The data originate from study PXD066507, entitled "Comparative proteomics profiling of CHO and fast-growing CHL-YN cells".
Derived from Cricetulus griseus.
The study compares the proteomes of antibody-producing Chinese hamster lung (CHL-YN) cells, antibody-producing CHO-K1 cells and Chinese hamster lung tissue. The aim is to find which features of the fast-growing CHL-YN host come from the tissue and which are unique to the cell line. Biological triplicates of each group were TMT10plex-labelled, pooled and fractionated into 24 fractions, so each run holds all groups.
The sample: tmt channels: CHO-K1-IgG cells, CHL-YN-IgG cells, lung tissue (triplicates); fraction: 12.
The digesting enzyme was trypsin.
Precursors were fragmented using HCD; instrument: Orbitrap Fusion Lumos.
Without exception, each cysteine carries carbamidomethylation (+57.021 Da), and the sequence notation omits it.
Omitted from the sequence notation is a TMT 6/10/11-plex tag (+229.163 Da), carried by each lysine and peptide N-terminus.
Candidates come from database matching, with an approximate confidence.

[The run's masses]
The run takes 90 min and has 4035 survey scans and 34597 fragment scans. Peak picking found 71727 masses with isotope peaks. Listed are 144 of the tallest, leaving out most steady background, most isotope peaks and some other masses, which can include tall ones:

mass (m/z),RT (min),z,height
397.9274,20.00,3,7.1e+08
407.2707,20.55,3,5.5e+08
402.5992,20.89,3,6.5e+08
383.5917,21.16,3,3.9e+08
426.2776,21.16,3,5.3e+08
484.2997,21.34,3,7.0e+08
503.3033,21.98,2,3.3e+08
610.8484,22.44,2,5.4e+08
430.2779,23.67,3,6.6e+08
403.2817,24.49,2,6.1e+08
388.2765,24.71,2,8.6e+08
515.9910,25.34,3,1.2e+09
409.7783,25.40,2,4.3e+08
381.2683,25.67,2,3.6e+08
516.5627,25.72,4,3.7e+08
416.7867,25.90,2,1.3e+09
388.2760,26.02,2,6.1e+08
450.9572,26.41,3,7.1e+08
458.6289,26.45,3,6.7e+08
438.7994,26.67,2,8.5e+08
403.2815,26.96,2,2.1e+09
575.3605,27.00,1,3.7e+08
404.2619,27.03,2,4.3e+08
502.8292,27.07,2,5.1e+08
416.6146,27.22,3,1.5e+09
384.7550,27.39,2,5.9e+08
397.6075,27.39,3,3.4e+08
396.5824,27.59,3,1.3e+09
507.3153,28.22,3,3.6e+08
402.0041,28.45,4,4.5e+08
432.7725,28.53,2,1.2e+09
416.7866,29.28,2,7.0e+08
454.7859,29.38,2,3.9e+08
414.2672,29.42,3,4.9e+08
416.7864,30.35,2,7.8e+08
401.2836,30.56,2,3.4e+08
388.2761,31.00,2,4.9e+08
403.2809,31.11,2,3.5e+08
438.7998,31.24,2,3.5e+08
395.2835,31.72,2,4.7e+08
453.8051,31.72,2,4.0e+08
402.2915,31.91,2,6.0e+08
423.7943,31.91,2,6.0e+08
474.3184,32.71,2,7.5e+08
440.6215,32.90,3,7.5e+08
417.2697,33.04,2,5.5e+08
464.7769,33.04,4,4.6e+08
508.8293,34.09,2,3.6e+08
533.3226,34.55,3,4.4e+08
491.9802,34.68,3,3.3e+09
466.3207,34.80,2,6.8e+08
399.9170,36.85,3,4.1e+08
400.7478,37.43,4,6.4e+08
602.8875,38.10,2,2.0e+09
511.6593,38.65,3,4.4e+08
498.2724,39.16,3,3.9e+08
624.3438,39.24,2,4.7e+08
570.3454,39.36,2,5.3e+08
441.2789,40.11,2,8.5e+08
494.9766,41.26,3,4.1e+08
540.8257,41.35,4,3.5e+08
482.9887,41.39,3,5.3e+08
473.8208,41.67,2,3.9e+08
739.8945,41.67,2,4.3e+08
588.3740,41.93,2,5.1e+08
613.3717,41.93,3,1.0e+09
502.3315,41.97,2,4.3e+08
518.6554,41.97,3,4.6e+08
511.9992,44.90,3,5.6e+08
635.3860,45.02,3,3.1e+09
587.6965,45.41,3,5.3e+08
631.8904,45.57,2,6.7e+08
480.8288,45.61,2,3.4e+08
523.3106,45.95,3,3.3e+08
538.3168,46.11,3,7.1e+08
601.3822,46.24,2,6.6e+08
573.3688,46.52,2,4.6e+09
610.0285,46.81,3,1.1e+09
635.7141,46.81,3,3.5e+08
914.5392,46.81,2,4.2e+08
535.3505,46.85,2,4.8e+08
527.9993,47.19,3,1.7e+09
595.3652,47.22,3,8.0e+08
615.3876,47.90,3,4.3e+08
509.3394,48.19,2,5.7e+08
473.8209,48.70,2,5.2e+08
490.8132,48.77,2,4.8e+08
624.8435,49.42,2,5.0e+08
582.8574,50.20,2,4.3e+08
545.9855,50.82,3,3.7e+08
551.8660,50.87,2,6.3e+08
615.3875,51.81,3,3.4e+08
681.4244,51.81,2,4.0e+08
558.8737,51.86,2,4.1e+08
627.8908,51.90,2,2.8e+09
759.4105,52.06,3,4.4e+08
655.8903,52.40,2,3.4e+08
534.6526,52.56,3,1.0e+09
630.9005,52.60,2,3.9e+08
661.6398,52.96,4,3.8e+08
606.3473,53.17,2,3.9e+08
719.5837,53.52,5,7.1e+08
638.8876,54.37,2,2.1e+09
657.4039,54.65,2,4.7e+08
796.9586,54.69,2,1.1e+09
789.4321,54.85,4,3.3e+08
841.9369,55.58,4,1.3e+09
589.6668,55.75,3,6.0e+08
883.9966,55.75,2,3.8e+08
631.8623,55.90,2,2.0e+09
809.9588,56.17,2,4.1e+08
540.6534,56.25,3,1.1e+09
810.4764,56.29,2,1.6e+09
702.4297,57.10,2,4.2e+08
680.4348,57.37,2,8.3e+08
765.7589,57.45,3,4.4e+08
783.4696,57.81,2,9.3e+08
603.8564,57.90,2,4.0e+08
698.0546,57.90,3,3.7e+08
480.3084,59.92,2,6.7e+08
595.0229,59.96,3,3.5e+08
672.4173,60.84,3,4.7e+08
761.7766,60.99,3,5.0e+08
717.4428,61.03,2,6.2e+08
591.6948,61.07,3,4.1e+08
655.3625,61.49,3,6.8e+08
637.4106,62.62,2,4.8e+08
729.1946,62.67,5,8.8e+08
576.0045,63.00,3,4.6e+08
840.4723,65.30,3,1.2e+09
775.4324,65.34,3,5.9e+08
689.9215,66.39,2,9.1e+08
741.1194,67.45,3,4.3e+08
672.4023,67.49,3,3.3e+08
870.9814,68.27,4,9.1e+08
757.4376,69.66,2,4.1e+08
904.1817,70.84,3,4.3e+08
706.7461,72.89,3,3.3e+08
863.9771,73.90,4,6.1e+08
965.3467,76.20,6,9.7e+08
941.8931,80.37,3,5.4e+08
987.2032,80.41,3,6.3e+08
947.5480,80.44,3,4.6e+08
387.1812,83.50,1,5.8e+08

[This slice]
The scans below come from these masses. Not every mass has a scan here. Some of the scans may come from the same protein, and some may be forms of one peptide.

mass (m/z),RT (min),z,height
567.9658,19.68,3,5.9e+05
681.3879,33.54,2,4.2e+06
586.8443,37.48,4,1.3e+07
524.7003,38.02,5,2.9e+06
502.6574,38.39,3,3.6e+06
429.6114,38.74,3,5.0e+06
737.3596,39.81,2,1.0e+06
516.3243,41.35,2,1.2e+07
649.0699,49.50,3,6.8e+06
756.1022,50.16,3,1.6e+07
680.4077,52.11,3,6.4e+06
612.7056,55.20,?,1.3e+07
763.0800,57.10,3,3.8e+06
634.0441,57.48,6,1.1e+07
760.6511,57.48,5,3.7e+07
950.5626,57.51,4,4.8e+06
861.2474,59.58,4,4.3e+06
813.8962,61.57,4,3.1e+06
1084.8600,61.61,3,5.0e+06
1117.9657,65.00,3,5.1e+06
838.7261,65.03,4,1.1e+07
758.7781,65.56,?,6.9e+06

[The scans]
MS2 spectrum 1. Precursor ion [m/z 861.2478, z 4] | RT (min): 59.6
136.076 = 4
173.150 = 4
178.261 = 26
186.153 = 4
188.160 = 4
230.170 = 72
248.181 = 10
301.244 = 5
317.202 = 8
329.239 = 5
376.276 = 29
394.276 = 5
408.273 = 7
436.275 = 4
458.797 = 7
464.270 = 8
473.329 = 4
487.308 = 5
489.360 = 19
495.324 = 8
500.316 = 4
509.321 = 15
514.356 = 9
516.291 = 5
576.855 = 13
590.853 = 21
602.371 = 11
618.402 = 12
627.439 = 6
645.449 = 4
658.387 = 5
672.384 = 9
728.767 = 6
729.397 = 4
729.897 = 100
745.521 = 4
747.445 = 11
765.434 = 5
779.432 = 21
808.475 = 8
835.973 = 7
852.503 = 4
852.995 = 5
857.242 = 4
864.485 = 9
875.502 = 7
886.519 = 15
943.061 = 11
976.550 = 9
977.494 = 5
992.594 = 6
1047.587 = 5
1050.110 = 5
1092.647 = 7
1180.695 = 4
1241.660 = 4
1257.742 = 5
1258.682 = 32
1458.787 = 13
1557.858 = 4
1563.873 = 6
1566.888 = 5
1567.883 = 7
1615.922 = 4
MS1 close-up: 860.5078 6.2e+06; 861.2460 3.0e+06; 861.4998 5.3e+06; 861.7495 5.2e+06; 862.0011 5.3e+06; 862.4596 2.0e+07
Plausible peptides:
- VKETTYYDVLGVKPNATQEELK 0.99
Source protein: DnaJ homolog subfamily A member 1 (Dnaja1, Q76G10)
Peak labels:
376.276,y1
489.360,y2
618.402,y3
747.445,y4
875.502,y5
976.550,y6
1047.587,y7
1258.682,y9
808.475,y10^2+
886.519,y12^2+
943.061,y13^2+
992.594,y14^2+
1050.110,y15^2+
329.239,b1
408.273,b3^2+
458.797,b4^2+
509.321,b5^2+
1180.695,b6
590.853,b6^2+
672.384,b7^2+
1458.787,b8
729.897,b8^2+
1557.858,b9
779.432,b9^2+
835.973,b10^2+
864.485,b11^2+
1092.647,b13^2+
728.767,b13^3+
1241.660,y9-NH3
500.316,b5-H2O^2+
301.244,a1
487.308,int(KE)
514.356,int(GVK)
627.439,int(LGVK)
136.076,immonium Y
230.170,tag ion

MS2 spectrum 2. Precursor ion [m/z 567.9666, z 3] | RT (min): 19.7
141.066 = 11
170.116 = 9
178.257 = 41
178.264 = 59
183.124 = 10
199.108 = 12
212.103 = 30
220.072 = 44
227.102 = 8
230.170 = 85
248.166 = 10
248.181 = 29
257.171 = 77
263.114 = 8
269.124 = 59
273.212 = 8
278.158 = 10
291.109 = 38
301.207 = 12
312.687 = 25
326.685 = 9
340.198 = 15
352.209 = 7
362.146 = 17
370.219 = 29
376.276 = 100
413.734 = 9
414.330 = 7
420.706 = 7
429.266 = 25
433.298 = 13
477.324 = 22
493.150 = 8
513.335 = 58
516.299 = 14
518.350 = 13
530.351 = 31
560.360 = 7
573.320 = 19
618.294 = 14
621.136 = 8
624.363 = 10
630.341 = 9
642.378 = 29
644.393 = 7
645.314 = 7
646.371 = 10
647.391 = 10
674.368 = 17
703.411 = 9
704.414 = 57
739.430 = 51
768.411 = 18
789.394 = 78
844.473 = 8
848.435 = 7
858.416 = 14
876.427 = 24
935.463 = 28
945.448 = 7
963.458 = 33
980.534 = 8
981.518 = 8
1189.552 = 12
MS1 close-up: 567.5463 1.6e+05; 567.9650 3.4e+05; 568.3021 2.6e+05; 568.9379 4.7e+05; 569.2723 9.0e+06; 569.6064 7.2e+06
Plausible peptides:
- AQSGTDSSPEHK 0.99
Source protein: Serine/arginine repetitive matrix 2 (Srrm2, A0A8C2M1J9)
Peak labels:
376.276,y1
513.335,y2
257.171,y2^2+
642.378,y3
739.430,y4
370.219,y4^2+
413.734,y5^2+
301.207,b1
429.266,b2
516.299,b3
573.320,b4
674.368,b5
789.394,b6
876.427,b7
963.458,b8
1189.552,b10
624.363,y3-H2O
312.687,y3-H2O^2+
858.416,b7-H2O
945.448,b8-H2O
273.212,a1
646.371,a5
848.435,a7
935.463,a8
199.108,int(PE-CO)
227.102,int(PE)
230.170,tag ion

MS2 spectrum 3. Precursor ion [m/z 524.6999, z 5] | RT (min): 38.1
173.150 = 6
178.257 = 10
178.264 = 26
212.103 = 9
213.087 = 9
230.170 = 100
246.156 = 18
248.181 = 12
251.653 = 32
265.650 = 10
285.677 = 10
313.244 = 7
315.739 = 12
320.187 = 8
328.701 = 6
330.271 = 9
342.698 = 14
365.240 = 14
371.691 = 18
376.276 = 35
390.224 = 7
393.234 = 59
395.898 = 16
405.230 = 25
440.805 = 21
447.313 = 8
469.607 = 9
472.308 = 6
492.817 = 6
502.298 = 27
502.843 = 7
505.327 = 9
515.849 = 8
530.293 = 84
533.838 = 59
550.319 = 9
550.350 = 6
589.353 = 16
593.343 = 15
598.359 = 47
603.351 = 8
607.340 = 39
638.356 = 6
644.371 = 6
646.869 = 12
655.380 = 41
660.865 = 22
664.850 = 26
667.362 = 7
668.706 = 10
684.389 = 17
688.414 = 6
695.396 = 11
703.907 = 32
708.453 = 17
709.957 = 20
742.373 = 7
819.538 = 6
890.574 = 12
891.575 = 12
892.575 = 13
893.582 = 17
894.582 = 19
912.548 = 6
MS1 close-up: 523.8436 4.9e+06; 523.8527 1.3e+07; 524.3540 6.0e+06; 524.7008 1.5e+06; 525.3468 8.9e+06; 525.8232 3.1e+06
Plausible peptides:
- YHPDKNPNEGEKFK 0.99
Source protein: DnaJ homolog subfamily A member 1 (Dnaja1, Q76G10)
Peak labels:
376.276,y1
440.805,y3^2+
505.327,y4^2+
533.838,y5^2+
598.359,y6^2+
655.380,y7^2+
703.907,y8^2+
469.607,y8^3+
393.234,b1
530.293,b2
265.650,b2^2+
742.373,b4
371.691,b4^2+
550.319,b5^2+
607.340,b6^2+
405.230,b6^3+
589.353,y6-H2O^2+
695.396,y8-NH3^2+
646.869,b7-H2O^2+
365.240,a1
502.298,a2
212.103,int(NP)
213.087,int(PD)
472.308,int(KN)
684.389,int(PDKN)
230.170,tag ion

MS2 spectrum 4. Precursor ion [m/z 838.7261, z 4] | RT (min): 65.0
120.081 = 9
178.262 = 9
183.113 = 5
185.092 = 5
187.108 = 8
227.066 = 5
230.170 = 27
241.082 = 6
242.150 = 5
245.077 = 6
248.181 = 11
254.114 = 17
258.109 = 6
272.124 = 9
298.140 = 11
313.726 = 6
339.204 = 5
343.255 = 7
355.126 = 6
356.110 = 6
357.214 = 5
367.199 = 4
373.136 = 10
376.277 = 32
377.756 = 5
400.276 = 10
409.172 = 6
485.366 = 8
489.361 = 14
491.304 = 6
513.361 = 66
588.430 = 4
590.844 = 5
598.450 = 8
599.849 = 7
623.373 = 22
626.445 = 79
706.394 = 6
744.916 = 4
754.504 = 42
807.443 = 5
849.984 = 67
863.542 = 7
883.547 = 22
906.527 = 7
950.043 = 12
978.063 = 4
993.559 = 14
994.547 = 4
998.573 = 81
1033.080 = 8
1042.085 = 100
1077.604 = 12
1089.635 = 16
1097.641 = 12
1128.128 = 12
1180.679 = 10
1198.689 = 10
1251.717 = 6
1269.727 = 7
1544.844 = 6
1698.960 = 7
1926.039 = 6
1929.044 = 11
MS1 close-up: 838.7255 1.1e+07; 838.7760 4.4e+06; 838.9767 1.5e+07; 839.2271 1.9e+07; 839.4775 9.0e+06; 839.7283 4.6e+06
Plausible peptides:
- LGLIQEDVTAPSSLPIQDRPESSTVLK 0.99
Source protein: Serine/arginine repetitive matrix 2 (Srrm2, A0A8C2M1J9)
Peak labels:
376.277,y1
489.361,y2
588.430,y3
863.542,y6
1089.635,y8
623.373,y9^2+
744.916,y11^2+
1698.960,y13
849.984,y13^2+
906.527,y14^2+
950.043,y15^2+
993.559,y16^2+
1042.085,y17^2+
1077.604,y18^2+
1128.128,y19^2+
343.255,b1
400.276,b2
513.361,b3
626.445,b4
754.504,b5
883.547,b6
998.573,b7
1097.641,b8
1198.689,b9
1269.727,b10
1033.080,y17-H2O^2+
1180.679,b9-H2O
1251.717,b10-H2O
485.366,a3
598.450,a4
185.092,int(PS)
227.066,int(ED-H2O)
242.150,int(IQ)
245.077,int(ED)
254.114,int(PSS-H2O)
258.109,int(QE)
272.124,int(PSS)
339.204,int(PIQ)
355.126,int(QED-H2O)
373.136,int(QED)
230.170,tag ion

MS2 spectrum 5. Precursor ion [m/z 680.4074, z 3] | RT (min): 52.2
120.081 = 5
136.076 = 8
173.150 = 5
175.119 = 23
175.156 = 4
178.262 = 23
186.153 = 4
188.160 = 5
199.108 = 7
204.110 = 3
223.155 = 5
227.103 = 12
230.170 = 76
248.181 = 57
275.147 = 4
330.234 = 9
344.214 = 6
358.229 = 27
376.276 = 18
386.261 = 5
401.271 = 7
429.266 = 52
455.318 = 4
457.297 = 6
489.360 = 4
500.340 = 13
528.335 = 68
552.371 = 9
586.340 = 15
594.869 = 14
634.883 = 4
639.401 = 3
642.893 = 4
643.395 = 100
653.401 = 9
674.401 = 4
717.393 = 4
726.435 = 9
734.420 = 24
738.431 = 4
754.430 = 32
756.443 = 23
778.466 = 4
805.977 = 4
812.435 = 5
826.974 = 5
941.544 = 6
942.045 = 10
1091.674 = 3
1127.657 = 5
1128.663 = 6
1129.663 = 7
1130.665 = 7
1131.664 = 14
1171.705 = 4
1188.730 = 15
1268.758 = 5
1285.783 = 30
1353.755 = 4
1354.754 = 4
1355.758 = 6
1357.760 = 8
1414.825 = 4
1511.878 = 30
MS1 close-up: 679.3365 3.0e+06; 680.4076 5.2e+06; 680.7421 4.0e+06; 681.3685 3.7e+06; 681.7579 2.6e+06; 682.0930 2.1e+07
Plausible peptides:
- QAVPEPPKPYSLVR 0.99
Source protein: Serine/arginine repetitive matrix 2 (Srrm2, A0A8C2M1J9)
Peak labels:
175.119,y1
734.420,y6
1091.674,y7
1188.730,y8
594.869,y8^2+
1285.783,y9
643.395,y9^2+
1414.825,y10
1511.878,y11
756.443,y11^2+
805.977,y12^2+
358.229,b1
429.266,b2
528.335,b3
754.430,b5
653.401,b8^2+
826.974,b11^2+
717.393,y6-NH3
1171.705,y8-NH3
1268.758,y9-NH3
634.883,y9-NH3^2+
330.234,a1
401.271,a2
500.340,a3
726.435,a5
674.401,precursor-H2O^3+
199.108,int(PE-CO)
227.103,int(PE)
455.318,int(PK)
552.371,int(PPK)
778.466,int(PEPPK)
136.076,immonium Y
230.170,tag ion

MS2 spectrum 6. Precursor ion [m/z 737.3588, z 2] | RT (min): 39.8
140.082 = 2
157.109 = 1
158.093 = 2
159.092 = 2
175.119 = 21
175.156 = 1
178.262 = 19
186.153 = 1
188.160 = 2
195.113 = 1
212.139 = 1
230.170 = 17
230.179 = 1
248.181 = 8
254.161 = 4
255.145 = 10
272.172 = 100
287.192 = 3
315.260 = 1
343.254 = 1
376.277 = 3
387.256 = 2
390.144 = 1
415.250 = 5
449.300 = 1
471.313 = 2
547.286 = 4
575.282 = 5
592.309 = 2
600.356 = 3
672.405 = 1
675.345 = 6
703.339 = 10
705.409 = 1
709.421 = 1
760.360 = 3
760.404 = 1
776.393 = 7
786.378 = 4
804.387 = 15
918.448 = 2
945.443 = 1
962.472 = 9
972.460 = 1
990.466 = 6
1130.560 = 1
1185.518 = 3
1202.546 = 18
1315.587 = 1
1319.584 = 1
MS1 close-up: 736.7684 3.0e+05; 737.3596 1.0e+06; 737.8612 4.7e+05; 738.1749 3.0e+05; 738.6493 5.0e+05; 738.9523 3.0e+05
Plausible peptides:
- GQCQTWPDPR 0.99
Source protein: Serine/arginine repetitive matrix 2 (Srrm2, A0A8C2M1J9)
Peak labels:
175.119,y1
272.172,y2
287.192,b1
415.250,b2
575.282,b3
703.339,b4
804.387,b5
990.466,b6
1202.546,b8
157.109,y1-H2O
158.093,y1-NH3
254.161,y2-H2O
255.145,y2-NH3
786.378,b5-H2O
972.460,b6-H2O
1185.518,b8-NH3
387.256,a2
547.286,a3
675.345,a4
776.393,a5
962.472,a6
390.144,int(CQT)
159.092,immonium W
230.170,tag ion

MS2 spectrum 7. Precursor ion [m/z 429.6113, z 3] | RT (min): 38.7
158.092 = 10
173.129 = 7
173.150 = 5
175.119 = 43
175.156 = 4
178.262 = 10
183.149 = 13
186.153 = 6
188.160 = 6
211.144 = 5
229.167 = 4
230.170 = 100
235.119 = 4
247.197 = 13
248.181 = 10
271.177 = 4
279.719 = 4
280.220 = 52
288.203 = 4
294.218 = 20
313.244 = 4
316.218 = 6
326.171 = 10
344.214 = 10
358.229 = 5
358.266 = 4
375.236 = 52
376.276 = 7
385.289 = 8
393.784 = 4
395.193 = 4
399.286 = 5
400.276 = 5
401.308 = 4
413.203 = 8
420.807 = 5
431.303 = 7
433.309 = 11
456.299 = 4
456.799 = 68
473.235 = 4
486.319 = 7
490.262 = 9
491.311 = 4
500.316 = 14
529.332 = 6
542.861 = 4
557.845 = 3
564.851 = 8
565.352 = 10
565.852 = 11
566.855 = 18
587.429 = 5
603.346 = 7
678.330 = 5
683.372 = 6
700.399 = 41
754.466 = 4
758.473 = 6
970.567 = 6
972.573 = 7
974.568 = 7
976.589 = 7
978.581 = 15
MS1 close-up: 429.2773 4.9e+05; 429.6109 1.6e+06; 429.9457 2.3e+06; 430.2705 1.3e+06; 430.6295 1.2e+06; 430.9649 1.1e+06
Plausible peptides:
- KPIDSLR 0.99
Source protein: Serine/arginine repetitive matrix 2 (Srrm2, A0A8C2M1J9)
Peak labels:
175.119,y1
288.203,y2
375.236,y3
490.262,y4
603.346,y5
700.399,y6
587.429,b1
294.218,b1^2+
399.286,b3^2+
456.799,b4^2+
500.316,b5^2+
158.092,y1-NH3
271.177,y2-NH3
473.235,y4-NH3
683.372,y6-NH3
491.311,b5-H2O^2+
326.171,int(PID)
413.203,int(PIDS)
230.170,tag ion

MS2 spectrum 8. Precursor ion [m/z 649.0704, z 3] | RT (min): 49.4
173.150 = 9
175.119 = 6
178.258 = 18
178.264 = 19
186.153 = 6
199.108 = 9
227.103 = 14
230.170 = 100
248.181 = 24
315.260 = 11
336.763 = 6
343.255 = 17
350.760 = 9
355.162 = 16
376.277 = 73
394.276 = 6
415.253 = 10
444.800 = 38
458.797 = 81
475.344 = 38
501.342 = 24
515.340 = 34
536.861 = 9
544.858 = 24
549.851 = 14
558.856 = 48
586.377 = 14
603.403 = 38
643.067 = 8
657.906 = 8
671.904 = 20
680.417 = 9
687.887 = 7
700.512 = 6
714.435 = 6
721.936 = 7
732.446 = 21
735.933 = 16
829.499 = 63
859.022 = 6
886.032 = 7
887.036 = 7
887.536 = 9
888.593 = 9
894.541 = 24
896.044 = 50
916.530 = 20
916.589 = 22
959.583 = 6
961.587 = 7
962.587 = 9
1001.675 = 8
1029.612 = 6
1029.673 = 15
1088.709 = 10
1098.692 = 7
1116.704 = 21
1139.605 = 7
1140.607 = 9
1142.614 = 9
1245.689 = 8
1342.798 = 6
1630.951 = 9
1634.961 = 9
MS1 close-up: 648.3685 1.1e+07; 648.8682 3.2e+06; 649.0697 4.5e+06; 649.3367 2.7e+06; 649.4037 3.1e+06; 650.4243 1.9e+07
Plausible peptides:
- LKSELSPEQVK 0.99
Source protein: Serine/arginine repetitive matrix 2 (Srrm2, A0A8C2M1J9)
Peak labels:
376.277,y1
475.344,y2
603.403,y3
732.446,y4
829.499,y5
415.253,y5^2+
916.530,y6
1029.612,y7
1245.689,y9
343.255,b1
700.512,b2
350.760,b2^2+
394.276,b3^2+
916.589,b4
458.797,b4^2+
1029.673,b5
515.340,b5^2+
1116.704,b6
558.856,b6^2+
1342.798,b8
671.904,b8^2+
735.933,b9^2+
586.377,y3-NH3
714.435,y4-H2O
1098.692,b6-H2O
549.851,b6-H2O^2+
315.260,a1
888.593,a4
1001.675,a5
1088.709,a6
643.067,precursor-H2O^3+
199.108,int(PE-CO)
227.103,int(PE)
355.162,int(PEQ)
230.170,tag ion

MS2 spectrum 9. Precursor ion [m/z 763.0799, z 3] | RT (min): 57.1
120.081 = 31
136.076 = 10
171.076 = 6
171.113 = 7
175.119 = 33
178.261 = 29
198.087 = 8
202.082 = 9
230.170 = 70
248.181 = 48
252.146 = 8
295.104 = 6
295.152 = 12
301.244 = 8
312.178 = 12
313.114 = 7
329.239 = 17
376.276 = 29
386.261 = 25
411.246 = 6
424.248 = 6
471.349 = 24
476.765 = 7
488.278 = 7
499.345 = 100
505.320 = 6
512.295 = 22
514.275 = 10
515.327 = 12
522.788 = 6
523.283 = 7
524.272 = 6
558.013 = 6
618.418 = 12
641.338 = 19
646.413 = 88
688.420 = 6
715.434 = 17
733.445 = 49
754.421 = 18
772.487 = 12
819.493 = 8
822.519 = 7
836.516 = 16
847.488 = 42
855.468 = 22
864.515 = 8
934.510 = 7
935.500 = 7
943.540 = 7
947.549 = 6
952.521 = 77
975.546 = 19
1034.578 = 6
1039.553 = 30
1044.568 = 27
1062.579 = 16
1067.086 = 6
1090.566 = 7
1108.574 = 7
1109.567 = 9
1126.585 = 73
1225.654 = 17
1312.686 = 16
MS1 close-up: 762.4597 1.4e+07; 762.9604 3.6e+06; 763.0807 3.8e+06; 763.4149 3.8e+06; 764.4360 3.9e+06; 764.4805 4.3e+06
Plausible peptides:
- VGIFSNQSVSSPTLETVHR 0.99
Source protein: Serine/arginine repetitive matrix 2 (Srrm2, A0A8C2M1J9)
Peak labels:
175.119,y1
312.178,y2
411.246,y3
512.295,y4
641.338,y5
754.421,y6
855.468,y7
952.521,y8
476.765,y8^2+
1039.553,y9
1126.585,y10
1225.654,y11
1312.686,y12
329.239,b1
386.261,b2
499.345,b3
646.413,b4
733.445,b5
847.488,b6
975.546,b7
1062.579,b8
295.152,y2-NH3
934.510,y8-H2O
935.500,y8-NH3
1108.574,y10-H2O
1109.567,y10-NH3
715.434,b5-H2O
1044.568,b8-H2O
301.244,a1
471.349,a3
618.418,a4
819.493,a6
947.549,a7
1034.578,a8
171.113,int(GI)
202.082,int(SN)
120.081,immonium F
230.170,tag ion

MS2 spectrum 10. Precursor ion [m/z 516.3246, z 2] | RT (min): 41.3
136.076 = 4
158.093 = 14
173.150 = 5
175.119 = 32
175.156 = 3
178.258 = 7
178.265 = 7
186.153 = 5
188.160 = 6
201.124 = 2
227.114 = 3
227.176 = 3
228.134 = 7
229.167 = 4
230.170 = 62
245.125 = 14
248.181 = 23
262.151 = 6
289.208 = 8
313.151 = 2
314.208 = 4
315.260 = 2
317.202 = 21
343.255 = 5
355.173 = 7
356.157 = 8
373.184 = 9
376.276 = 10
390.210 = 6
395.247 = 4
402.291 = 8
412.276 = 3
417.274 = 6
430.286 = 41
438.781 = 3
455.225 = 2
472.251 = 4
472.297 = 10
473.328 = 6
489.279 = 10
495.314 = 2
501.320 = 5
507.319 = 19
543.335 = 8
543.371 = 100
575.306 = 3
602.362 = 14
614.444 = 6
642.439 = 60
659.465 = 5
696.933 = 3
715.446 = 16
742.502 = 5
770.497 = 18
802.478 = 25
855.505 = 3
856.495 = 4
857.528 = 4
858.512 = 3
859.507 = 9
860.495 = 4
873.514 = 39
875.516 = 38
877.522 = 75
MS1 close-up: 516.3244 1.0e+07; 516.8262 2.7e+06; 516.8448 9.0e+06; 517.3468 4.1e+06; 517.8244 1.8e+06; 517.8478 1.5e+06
Plausible peptides:
- SLLVQSR 0.99
Source protein: Serine/arginine repetitive matrix 2 (Srrm2, A0A8C2M1J9)
Peak labels:
175.119,y1
262.151,y2
390.210,y3
489.279,y4
602.362,y5
715.446,y6
317.202,b1
430.286,b2
543.371,b3
642.439,b4
770.497,b5
857.528,b6
158.093,y1-NH3
245.125,y2-NH3
373.184,y3-NH3
472.251,y4-NH3
412.276,b2-H2O
289.208,a1
402.291,a2
614.444,a4
742.502,a5
507.319,precursor-H2O^2+
227.176,int(LL)
228.134,int(VQ)
230.170,tag ion

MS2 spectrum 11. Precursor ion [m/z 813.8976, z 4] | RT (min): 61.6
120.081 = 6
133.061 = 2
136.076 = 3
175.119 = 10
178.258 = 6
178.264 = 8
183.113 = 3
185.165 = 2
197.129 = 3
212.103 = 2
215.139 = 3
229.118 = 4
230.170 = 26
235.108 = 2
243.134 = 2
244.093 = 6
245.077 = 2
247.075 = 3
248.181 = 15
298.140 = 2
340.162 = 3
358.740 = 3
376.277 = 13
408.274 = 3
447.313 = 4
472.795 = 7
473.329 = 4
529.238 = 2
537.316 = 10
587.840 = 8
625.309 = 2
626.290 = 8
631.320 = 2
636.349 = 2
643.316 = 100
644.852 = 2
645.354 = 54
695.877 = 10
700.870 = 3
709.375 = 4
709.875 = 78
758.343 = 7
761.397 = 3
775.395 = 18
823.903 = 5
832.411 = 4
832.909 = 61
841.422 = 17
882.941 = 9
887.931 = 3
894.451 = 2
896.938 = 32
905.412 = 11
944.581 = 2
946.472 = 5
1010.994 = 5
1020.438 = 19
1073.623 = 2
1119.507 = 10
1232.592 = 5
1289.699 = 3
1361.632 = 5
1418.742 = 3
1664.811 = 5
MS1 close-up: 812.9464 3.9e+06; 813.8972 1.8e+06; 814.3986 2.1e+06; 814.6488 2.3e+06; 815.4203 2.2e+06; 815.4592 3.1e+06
Plausible peptides:
- KEVEETDEMDQVELVDFDPNQER 0.99
Source protein: DnaJ homolog subfamily A member 1 (Dnaja1, Q76G10)
Peak labels:
175.119,y1
643.316,y5
758.343,y6
905.412,y7
1020.438,y8
1119.507,y9
1232.592,y10
1361.632,y11
358.740,b2^2+
408.274,b3^2+
944.581,b4
472.795,b4^2+
1073.623,b5
537.316,b5^2+
587.840,b6^2+
1289.699,b7
645.354,b7^2+
1418.742,b8
709.875,b8^2+
775.395,b9^2+
1664.811,b10
832.909,b10^2+
896.938,b11^2+
946.472,b12^2+
1010.994,b13^2+
529.238,y4-NH3
625.309,y5-H2O
626.290,y5-NH3
636.349,b7-H2O^2+
700.870,b8-H2O^2+
823.903,b10-H2O^2+
887.931,b11-H2O^2+
212.103,int(PN)
215.139,int(EL-CO)
229.118,int(EV)
243.134,int(EL)
244.093,int(DQ)
245.077,int(DE)
247.075,int(MD)
340.162,int(PNQ)
120.081,immonium F
230.170,tag ion

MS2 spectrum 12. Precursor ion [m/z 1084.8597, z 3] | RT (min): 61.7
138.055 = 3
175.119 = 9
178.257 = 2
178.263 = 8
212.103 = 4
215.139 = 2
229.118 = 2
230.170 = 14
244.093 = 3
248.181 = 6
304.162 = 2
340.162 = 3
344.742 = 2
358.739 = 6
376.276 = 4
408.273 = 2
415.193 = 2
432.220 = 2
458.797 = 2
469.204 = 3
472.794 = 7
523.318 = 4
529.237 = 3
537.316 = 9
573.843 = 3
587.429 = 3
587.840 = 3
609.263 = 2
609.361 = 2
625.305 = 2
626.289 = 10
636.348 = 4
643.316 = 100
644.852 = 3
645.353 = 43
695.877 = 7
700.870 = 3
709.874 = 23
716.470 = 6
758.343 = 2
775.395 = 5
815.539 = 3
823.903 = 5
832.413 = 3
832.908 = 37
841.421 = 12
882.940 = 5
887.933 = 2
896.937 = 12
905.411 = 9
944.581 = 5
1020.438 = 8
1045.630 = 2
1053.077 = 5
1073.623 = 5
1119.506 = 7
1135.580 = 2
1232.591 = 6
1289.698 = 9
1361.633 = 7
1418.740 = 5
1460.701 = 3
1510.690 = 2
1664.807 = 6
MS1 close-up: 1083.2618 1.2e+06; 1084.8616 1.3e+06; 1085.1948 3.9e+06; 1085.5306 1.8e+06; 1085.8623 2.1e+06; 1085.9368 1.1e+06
The same neutral mass as scan 11, in a different charge state and at about the same time. Recurring here: scan 11's y1, y5, y6, y7, y8, y9, y10 and y11.
Plausible peptides:
- KEVEETDEMDQVELVDFDPNQER 0.99
Source protein: DnaJ homolog subfamily A member 1 (Dnaja1, Q76G10)
Peak labels:
175.119,y1
304.162,y2
432.220,y3
643.316,y5
758.343,y6
905.411,y7
1020.438,y8
1119.506,y9
1232.591,y10
1361.633,y11
1460.701,y12
587.429,b1
716.470,b2
358.739,b2^2+
815.539,b3
408.273,b3^2+
944.581,b4
472.794,b4^2+
1073.623,b5
537.316,b5^2+
587.840,b6^2+
1289.698,b7
645.353,b7^2+
1418.740,b8
709.874,b8^2+
775.395,b9^2+
1664.807,b10
832.908,b10^2+
896.937,b11^2+
415.193,y3-NH3
529.237,y4-NH3
625.305,y5-H2O
626.289,y5-NH3
636.348,b7-H2O^2+
700.870,b8-H2O^2+
823.903,b10-H2O^2+
887.933,b11-H2O^2+
1045.630,a5
212.103,int(PN)
229.118,int(EV)
244.093,int(DQ)
340.162,int(PNQ)
469.204,int(PNQE)
230.170,tag ion

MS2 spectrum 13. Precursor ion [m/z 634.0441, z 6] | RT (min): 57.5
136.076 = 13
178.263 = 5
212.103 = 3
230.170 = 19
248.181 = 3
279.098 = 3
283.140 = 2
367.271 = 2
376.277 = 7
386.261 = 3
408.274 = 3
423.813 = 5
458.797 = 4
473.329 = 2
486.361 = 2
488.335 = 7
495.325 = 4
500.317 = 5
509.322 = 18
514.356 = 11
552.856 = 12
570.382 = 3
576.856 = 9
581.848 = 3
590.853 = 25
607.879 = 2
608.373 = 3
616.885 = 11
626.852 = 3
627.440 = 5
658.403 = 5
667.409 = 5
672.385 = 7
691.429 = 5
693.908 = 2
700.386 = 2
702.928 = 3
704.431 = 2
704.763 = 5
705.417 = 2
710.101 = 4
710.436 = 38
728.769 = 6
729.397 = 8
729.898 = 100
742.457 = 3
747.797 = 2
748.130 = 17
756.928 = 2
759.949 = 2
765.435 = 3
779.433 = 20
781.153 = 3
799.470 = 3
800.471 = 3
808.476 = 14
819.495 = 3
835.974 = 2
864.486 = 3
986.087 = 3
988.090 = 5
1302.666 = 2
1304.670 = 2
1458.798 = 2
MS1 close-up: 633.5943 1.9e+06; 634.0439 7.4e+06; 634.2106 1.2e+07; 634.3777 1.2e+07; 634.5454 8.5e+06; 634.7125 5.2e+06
Relative to scan 1, this peptide measures about 357.26 Da heavier. Recurring here: scan 1's b7^2+, b8, b8^2+, b9^2+, b10^2+, b11^2+, b13^3+ and y1.
Plausible peptides:
- VKETTYYDVLGVKPNATQEELKK 0.99
Source protein: DnaJ homolog subfamily A member 1 (Dnaja1, Q76G10)
Peak labels:
376.277,y1
367.271,y2^2+
423.813,y3^2+
488.335,y4^2+
552.856,y5^2+
616.885,y6^2+
667.409,y7^2+
702.928,y8^2+
759.949,y9^2+
808.476,y10^2+
658.403,y11^3+
691.429,y12^3+
710.436,y13^3+
748.130,y14^3+
781.153,y15^3+
819.495,y16^3+
408.274,b3^2+
458.797,b4^2+
509.322,b5^2+
590.853,b6^2+
672.385,b7^2+
1458.798,b8
729.898,b8^2+
779.433,b9^2+
835.974,b10^2+
864.486,b11^2+
728.769,b13^3+
607.879,y6-H2O^2+
608.373,y6-NH3^2+
799.470,y10-H2O^2+
500.317,b5-H2O^2+
581.848,b6-H2O^2+
212.103,int(PN)
279.098,int(YD)
283.140,int(PNA)
514.356,int(GVK)
627.440,int(LGVK)
136.076,immonium Y
230.170,tag ion

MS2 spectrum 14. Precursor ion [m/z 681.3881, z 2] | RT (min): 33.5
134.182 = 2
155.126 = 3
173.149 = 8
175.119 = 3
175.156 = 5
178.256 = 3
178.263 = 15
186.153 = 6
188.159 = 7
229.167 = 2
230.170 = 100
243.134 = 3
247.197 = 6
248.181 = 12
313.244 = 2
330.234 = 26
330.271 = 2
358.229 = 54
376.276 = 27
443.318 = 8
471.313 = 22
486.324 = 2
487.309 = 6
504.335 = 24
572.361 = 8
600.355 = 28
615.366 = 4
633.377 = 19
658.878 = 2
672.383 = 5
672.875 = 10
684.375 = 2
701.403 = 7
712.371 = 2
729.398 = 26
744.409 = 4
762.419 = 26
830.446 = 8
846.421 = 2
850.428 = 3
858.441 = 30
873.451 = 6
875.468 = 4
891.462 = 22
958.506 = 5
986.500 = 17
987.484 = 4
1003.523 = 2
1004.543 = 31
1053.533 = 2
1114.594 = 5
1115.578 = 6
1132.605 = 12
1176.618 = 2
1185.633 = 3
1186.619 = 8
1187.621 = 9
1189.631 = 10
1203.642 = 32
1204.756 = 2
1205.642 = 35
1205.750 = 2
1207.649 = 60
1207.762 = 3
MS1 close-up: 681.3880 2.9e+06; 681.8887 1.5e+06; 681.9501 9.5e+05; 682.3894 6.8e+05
Plausible peptides:
- QLEEEQK 0.99
Source protein: Symplekin (Sympk, A0A9J7JRV5)
Peak labels:
376.276,y1
504.335,y2
633.377,y3
762.419,y4
891.462,y5
1004.543,y6
358.229,b1
471.313,b2
600.355,b3
729.398,b4
858.441,b5
986.500,b6
486.324,y2-H2O
487.309,y2-NH3
615.366,y3-H2O
744.409,y4-H2O
873.451,y5-H2O
712.371,b4-NH3
330.234,a1
443.318,a2
572.361,a3
701.403,a4
830.446,a5
958.506,a6
672.383,precursor-H2O^2+
672.875,precursor-NH3^2+
243.134,int(LE)
230.170,tag ion

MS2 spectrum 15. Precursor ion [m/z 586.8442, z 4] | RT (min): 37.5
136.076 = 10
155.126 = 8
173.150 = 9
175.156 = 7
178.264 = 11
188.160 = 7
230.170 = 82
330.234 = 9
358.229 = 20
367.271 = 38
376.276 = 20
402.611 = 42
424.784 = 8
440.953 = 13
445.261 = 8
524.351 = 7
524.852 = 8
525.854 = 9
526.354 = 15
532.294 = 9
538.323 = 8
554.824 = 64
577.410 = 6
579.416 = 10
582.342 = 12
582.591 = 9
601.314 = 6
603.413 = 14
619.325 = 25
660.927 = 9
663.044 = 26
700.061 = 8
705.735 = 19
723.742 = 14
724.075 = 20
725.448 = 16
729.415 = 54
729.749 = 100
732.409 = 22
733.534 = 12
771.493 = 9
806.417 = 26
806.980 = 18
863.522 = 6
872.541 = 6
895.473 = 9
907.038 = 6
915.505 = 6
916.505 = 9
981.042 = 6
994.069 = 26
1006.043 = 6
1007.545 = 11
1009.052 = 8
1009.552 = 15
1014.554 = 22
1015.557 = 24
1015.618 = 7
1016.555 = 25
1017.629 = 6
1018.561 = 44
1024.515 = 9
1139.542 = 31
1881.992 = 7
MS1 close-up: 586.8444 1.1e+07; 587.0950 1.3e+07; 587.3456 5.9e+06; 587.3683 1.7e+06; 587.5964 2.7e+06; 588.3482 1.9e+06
Plausible peptides:
- QSSSLYEDKDKK 0.99
Source protein: Serine/arginine repetitive matrix 2 (Srrm2, A0A8C2M1J9)
Peak labels:
376.276,y1
733.534,y2
367.271,y2^2+
424.784,y3^2+
603.413,y4^2+
402.611,y4^3+
660.927,y5^2+
440.953,y5^3+
725.448,y6^2+
806.980,y7^2+
538.323,y7^3+
863.522,y8^2+
907.038,y9^2+
994.069,y11^2+
663.044,y11^3+
358.229,b1
445.261,b2
532.294,b3
619.325,b4
732.409,b5
895.473,b6
1024.515,b7
1139.542,b8
806.417,b10^2+
601.314,b4-H2O
330.234,a1
582.342,precursor-H2O^4+
582.591,precursor-NH3^4+
136.076,immonium Y
230.170,tag ion

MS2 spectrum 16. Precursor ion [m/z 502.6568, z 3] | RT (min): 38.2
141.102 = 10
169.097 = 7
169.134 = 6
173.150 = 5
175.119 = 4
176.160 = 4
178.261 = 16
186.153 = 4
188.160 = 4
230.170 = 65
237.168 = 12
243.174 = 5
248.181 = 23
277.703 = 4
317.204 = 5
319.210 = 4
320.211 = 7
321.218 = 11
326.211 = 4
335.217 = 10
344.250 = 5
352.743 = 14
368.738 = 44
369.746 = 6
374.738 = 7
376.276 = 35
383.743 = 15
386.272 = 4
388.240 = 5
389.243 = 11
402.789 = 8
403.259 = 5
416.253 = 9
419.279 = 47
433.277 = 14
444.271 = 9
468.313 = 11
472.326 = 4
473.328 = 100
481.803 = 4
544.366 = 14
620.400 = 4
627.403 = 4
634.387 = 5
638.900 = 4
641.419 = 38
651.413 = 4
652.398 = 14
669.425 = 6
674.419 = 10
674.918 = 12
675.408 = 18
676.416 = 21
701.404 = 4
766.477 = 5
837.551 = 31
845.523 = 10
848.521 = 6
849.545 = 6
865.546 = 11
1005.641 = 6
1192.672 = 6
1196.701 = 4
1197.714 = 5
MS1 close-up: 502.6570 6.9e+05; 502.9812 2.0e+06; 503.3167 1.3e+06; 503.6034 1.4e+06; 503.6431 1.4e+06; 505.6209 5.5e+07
Plausible peptides:
- RVPSPVPAPK 0.99
Source protein: Serine/arginine repetitive matrix 2 (Srrm2, A0A8C2M1J9)
Peak labels:
376.276,y1
473.328,y2
237.168,y2^2+
544.366,y3
641.419,y4
386.272,b1
243.174,b2^2+
669.425,b4
335.217,b4^2+
766.477,b5
383.743,b5^2+
865.546,b6
433.277,b6^2+
481.803,b7^2+
468.313,b2-NH3
651.413,b4-H2O
652.398,b4-NH3
326.211,b4-H2O^2+
374.738,b5-H2O^2+
848.521,b6-NH3
837.551,a6
141.102,int(PA-CO)
169.097,int(PA)
230.170,tag ion

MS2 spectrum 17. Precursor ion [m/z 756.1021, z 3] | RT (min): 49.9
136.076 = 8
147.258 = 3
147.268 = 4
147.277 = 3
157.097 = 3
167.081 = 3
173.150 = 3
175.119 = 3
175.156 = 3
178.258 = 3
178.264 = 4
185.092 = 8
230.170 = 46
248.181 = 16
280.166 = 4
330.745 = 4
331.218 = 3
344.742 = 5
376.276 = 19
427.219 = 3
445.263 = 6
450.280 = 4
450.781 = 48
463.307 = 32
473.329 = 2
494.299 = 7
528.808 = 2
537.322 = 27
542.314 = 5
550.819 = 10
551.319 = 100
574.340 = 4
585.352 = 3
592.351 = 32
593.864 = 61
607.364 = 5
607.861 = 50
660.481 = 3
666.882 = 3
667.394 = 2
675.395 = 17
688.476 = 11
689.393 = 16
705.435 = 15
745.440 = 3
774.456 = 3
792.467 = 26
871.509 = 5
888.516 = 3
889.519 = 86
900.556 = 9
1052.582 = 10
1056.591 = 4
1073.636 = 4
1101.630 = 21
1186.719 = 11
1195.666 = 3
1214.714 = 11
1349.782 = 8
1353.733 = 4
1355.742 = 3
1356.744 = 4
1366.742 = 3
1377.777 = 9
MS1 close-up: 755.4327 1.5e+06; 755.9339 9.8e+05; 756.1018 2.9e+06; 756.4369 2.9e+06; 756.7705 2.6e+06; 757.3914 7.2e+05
Plausible peptides:
- TKPDSNLYPSIESK 0.99
Source protein: Serine/arginine repetitive matrix 2 (Srrm2, A0A8C2M1J9)
Peak labels:
376.276,y1
463.307,y2
592.351,y3
705.435,y4
792.467,y5
889.519,y6
445.263,y6^2+
1052.582,y7
1366.742,y10
331.218,b1
688.476,b2
344.742,b2^2+
900.556,b4
450.781,b4^2+
494.299,b5^2+
1101.630,b6
551.319,b6^2+
1214.714,b7
607.861,b7^2+
1377.777,b8
689.393,b8^2+
574.340,y3-H2O
774.456,y5-H2O
871.509,y6-H2O
542.314,b6-H2O^2+
660.481,a2
1073.636,a6
1186.719,a7
1349.782,a8
157.097,int(PS-CO)
167.081,int(PS-H2O)
185.092,int(PS)
427.219,int(PSIE)
136.076,immonium Y
230.170,tag ion

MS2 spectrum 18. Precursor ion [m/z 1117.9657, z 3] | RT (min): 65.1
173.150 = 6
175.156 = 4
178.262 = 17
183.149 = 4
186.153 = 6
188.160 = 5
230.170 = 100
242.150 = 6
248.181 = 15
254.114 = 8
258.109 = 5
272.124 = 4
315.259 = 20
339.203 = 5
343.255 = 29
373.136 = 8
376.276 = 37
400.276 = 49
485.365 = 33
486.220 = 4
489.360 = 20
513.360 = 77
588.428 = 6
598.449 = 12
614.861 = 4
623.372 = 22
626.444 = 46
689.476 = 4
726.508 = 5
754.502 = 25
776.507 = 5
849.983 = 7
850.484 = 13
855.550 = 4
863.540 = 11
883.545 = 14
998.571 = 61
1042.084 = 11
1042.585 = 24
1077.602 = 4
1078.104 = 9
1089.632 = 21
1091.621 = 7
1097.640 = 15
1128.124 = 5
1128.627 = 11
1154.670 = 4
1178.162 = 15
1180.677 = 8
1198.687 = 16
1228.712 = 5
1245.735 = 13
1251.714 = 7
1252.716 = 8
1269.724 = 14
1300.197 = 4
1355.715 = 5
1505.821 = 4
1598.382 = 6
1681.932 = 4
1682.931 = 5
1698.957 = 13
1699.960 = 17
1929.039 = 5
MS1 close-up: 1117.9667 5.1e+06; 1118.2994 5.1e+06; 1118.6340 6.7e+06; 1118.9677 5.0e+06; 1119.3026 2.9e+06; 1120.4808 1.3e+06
Same neutral mass as scan 4, at another charge and at about the same time. The peaks in common include scan 4's y6, y8, y9^2+, y13, y13^2+, y17^2+, y18^2+ and y19^2+.
Plausible peptides:
- LGLIQEDVTAPSSLPIQDRPESSTVLK 0.99
Source protein: Serine/arginine repetitive matrix 2 (Srrm2, A0A8C2M1J9)
Peak labels:
376.276,y1
489.360,y2
588.428,y3
689.476,y4
776.507,y5
863.540,y6
1089.632,y8
1245.735,y9
623.372,y9^2+
1698.957,y13
849.983,y13^2+
1042.084,y17^2+
1077.602,y18^2+
1128.124,y19^2+
343.255,b1
400.276,b2
513.360,b3
626.444,b4
754.502,b5
883.545,b6
998.571,b7
1097.640,b8
1198.687,b9
1269.724,b10
1228.712,y9-NH3
614.861,y9-NH3^2+
1681.932,y13-NH3
1251.714,b10-H2O
315.259,a1
485.365,a3
598.449,a4
726.508,a5
855.550,a6
242.150,int(IQ)
254.114,int(PSS-H2O)
258.109,int(QE)
272.124,int(PSS)
339.203,int(PIQ)
373.136,int(QED)
486.220,int(IQED)
230.170,tag ion
850.484,y13^2+ 13C
1042.585,y17^2+ 13C
1078.104,y18^2+ 13C
1128.627,y19^2+ 13C
1252.716,b10-H2O 13C
1682.931,y13-NH3 13C
1699.960,y13 13C

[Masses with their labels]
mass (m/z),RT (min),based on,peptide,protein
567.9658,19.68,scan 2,AQSGTDSSPEHK,Srrm2
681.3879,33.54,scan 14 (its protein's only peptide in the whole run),QLEEEQK,Sympk (rests on one peptide)
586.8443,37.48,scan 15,QSSSLYEDKDKK,Srrm2
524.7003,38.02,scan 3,YHPDKNPNEGEKFK,Dnaja1
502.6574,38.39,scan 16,RVPSPVPAPK,Srrm2
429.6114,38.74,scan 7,KPIDSLR,Srrm2
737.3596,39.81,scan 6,GQCQTWPDPR,Srrm2
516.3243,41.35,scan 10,SLLVQSR,Srrm2
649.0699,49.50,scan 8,LKSELSPEQVK,Srrm2
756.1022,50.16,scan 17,TKPDSNLYPSIESK,Srrm2
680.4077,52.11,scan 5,QAVPEPPKPYSLVR,Srrm2
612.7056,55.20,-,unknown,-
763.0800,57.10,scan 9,VGIFSNQSVSSPTLETVHR,Srrm2
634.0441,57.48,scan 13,VKETTYYDVLGVKPNATQEELKK,Dnaja1
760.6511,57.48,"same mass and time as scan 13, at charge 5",VKETTYYDVLGVKPNATQEELKK,Dnaja1
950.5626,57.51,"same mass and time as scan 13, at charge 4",VKETTYYDVLGVKPNATQEELKK,Dnaja1
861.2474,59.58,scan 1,VKETTYYDVLGVKPNATQEELK,Dnaja1
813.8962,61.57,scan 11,KEVEETDEMDQVELVDFDPNQER,Dnaja1
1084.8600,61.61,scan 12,KEVEETDEMDQVELVDFDPNQER,Dnaja1
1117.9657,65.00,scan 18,LGLIQEDVTAPSSLPIQDRPESSTVLK,Srrm2
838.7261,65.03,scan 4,LGLIQEDVTAPSSLPIQDRPESSTVLK,Srrm2
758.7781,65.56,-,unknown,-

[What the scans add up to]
- Scans 1, 3, 11, 12 and 13: 4 peptides of DnaJ homolog subfamily A member 1 (Dnaja1, Q76G10). These scans cover residues 2-24, 33-46 and 350-372 of its 397 residues.
- Scans 2, 4, 5, 6, 7, 8, 9, 10, 15, 16, 17 and 18: 11 peptides of Serine/arginine repetitive matrix 2 (Srrm2, A0A8C2M1J9). These scans cover residues 162-175, 330-341, 1031-1040, 1099-1130, 1140-1166, 1353-1371, 1572-1583, 2532-2541 and 2634-2640 of its 2704 residues.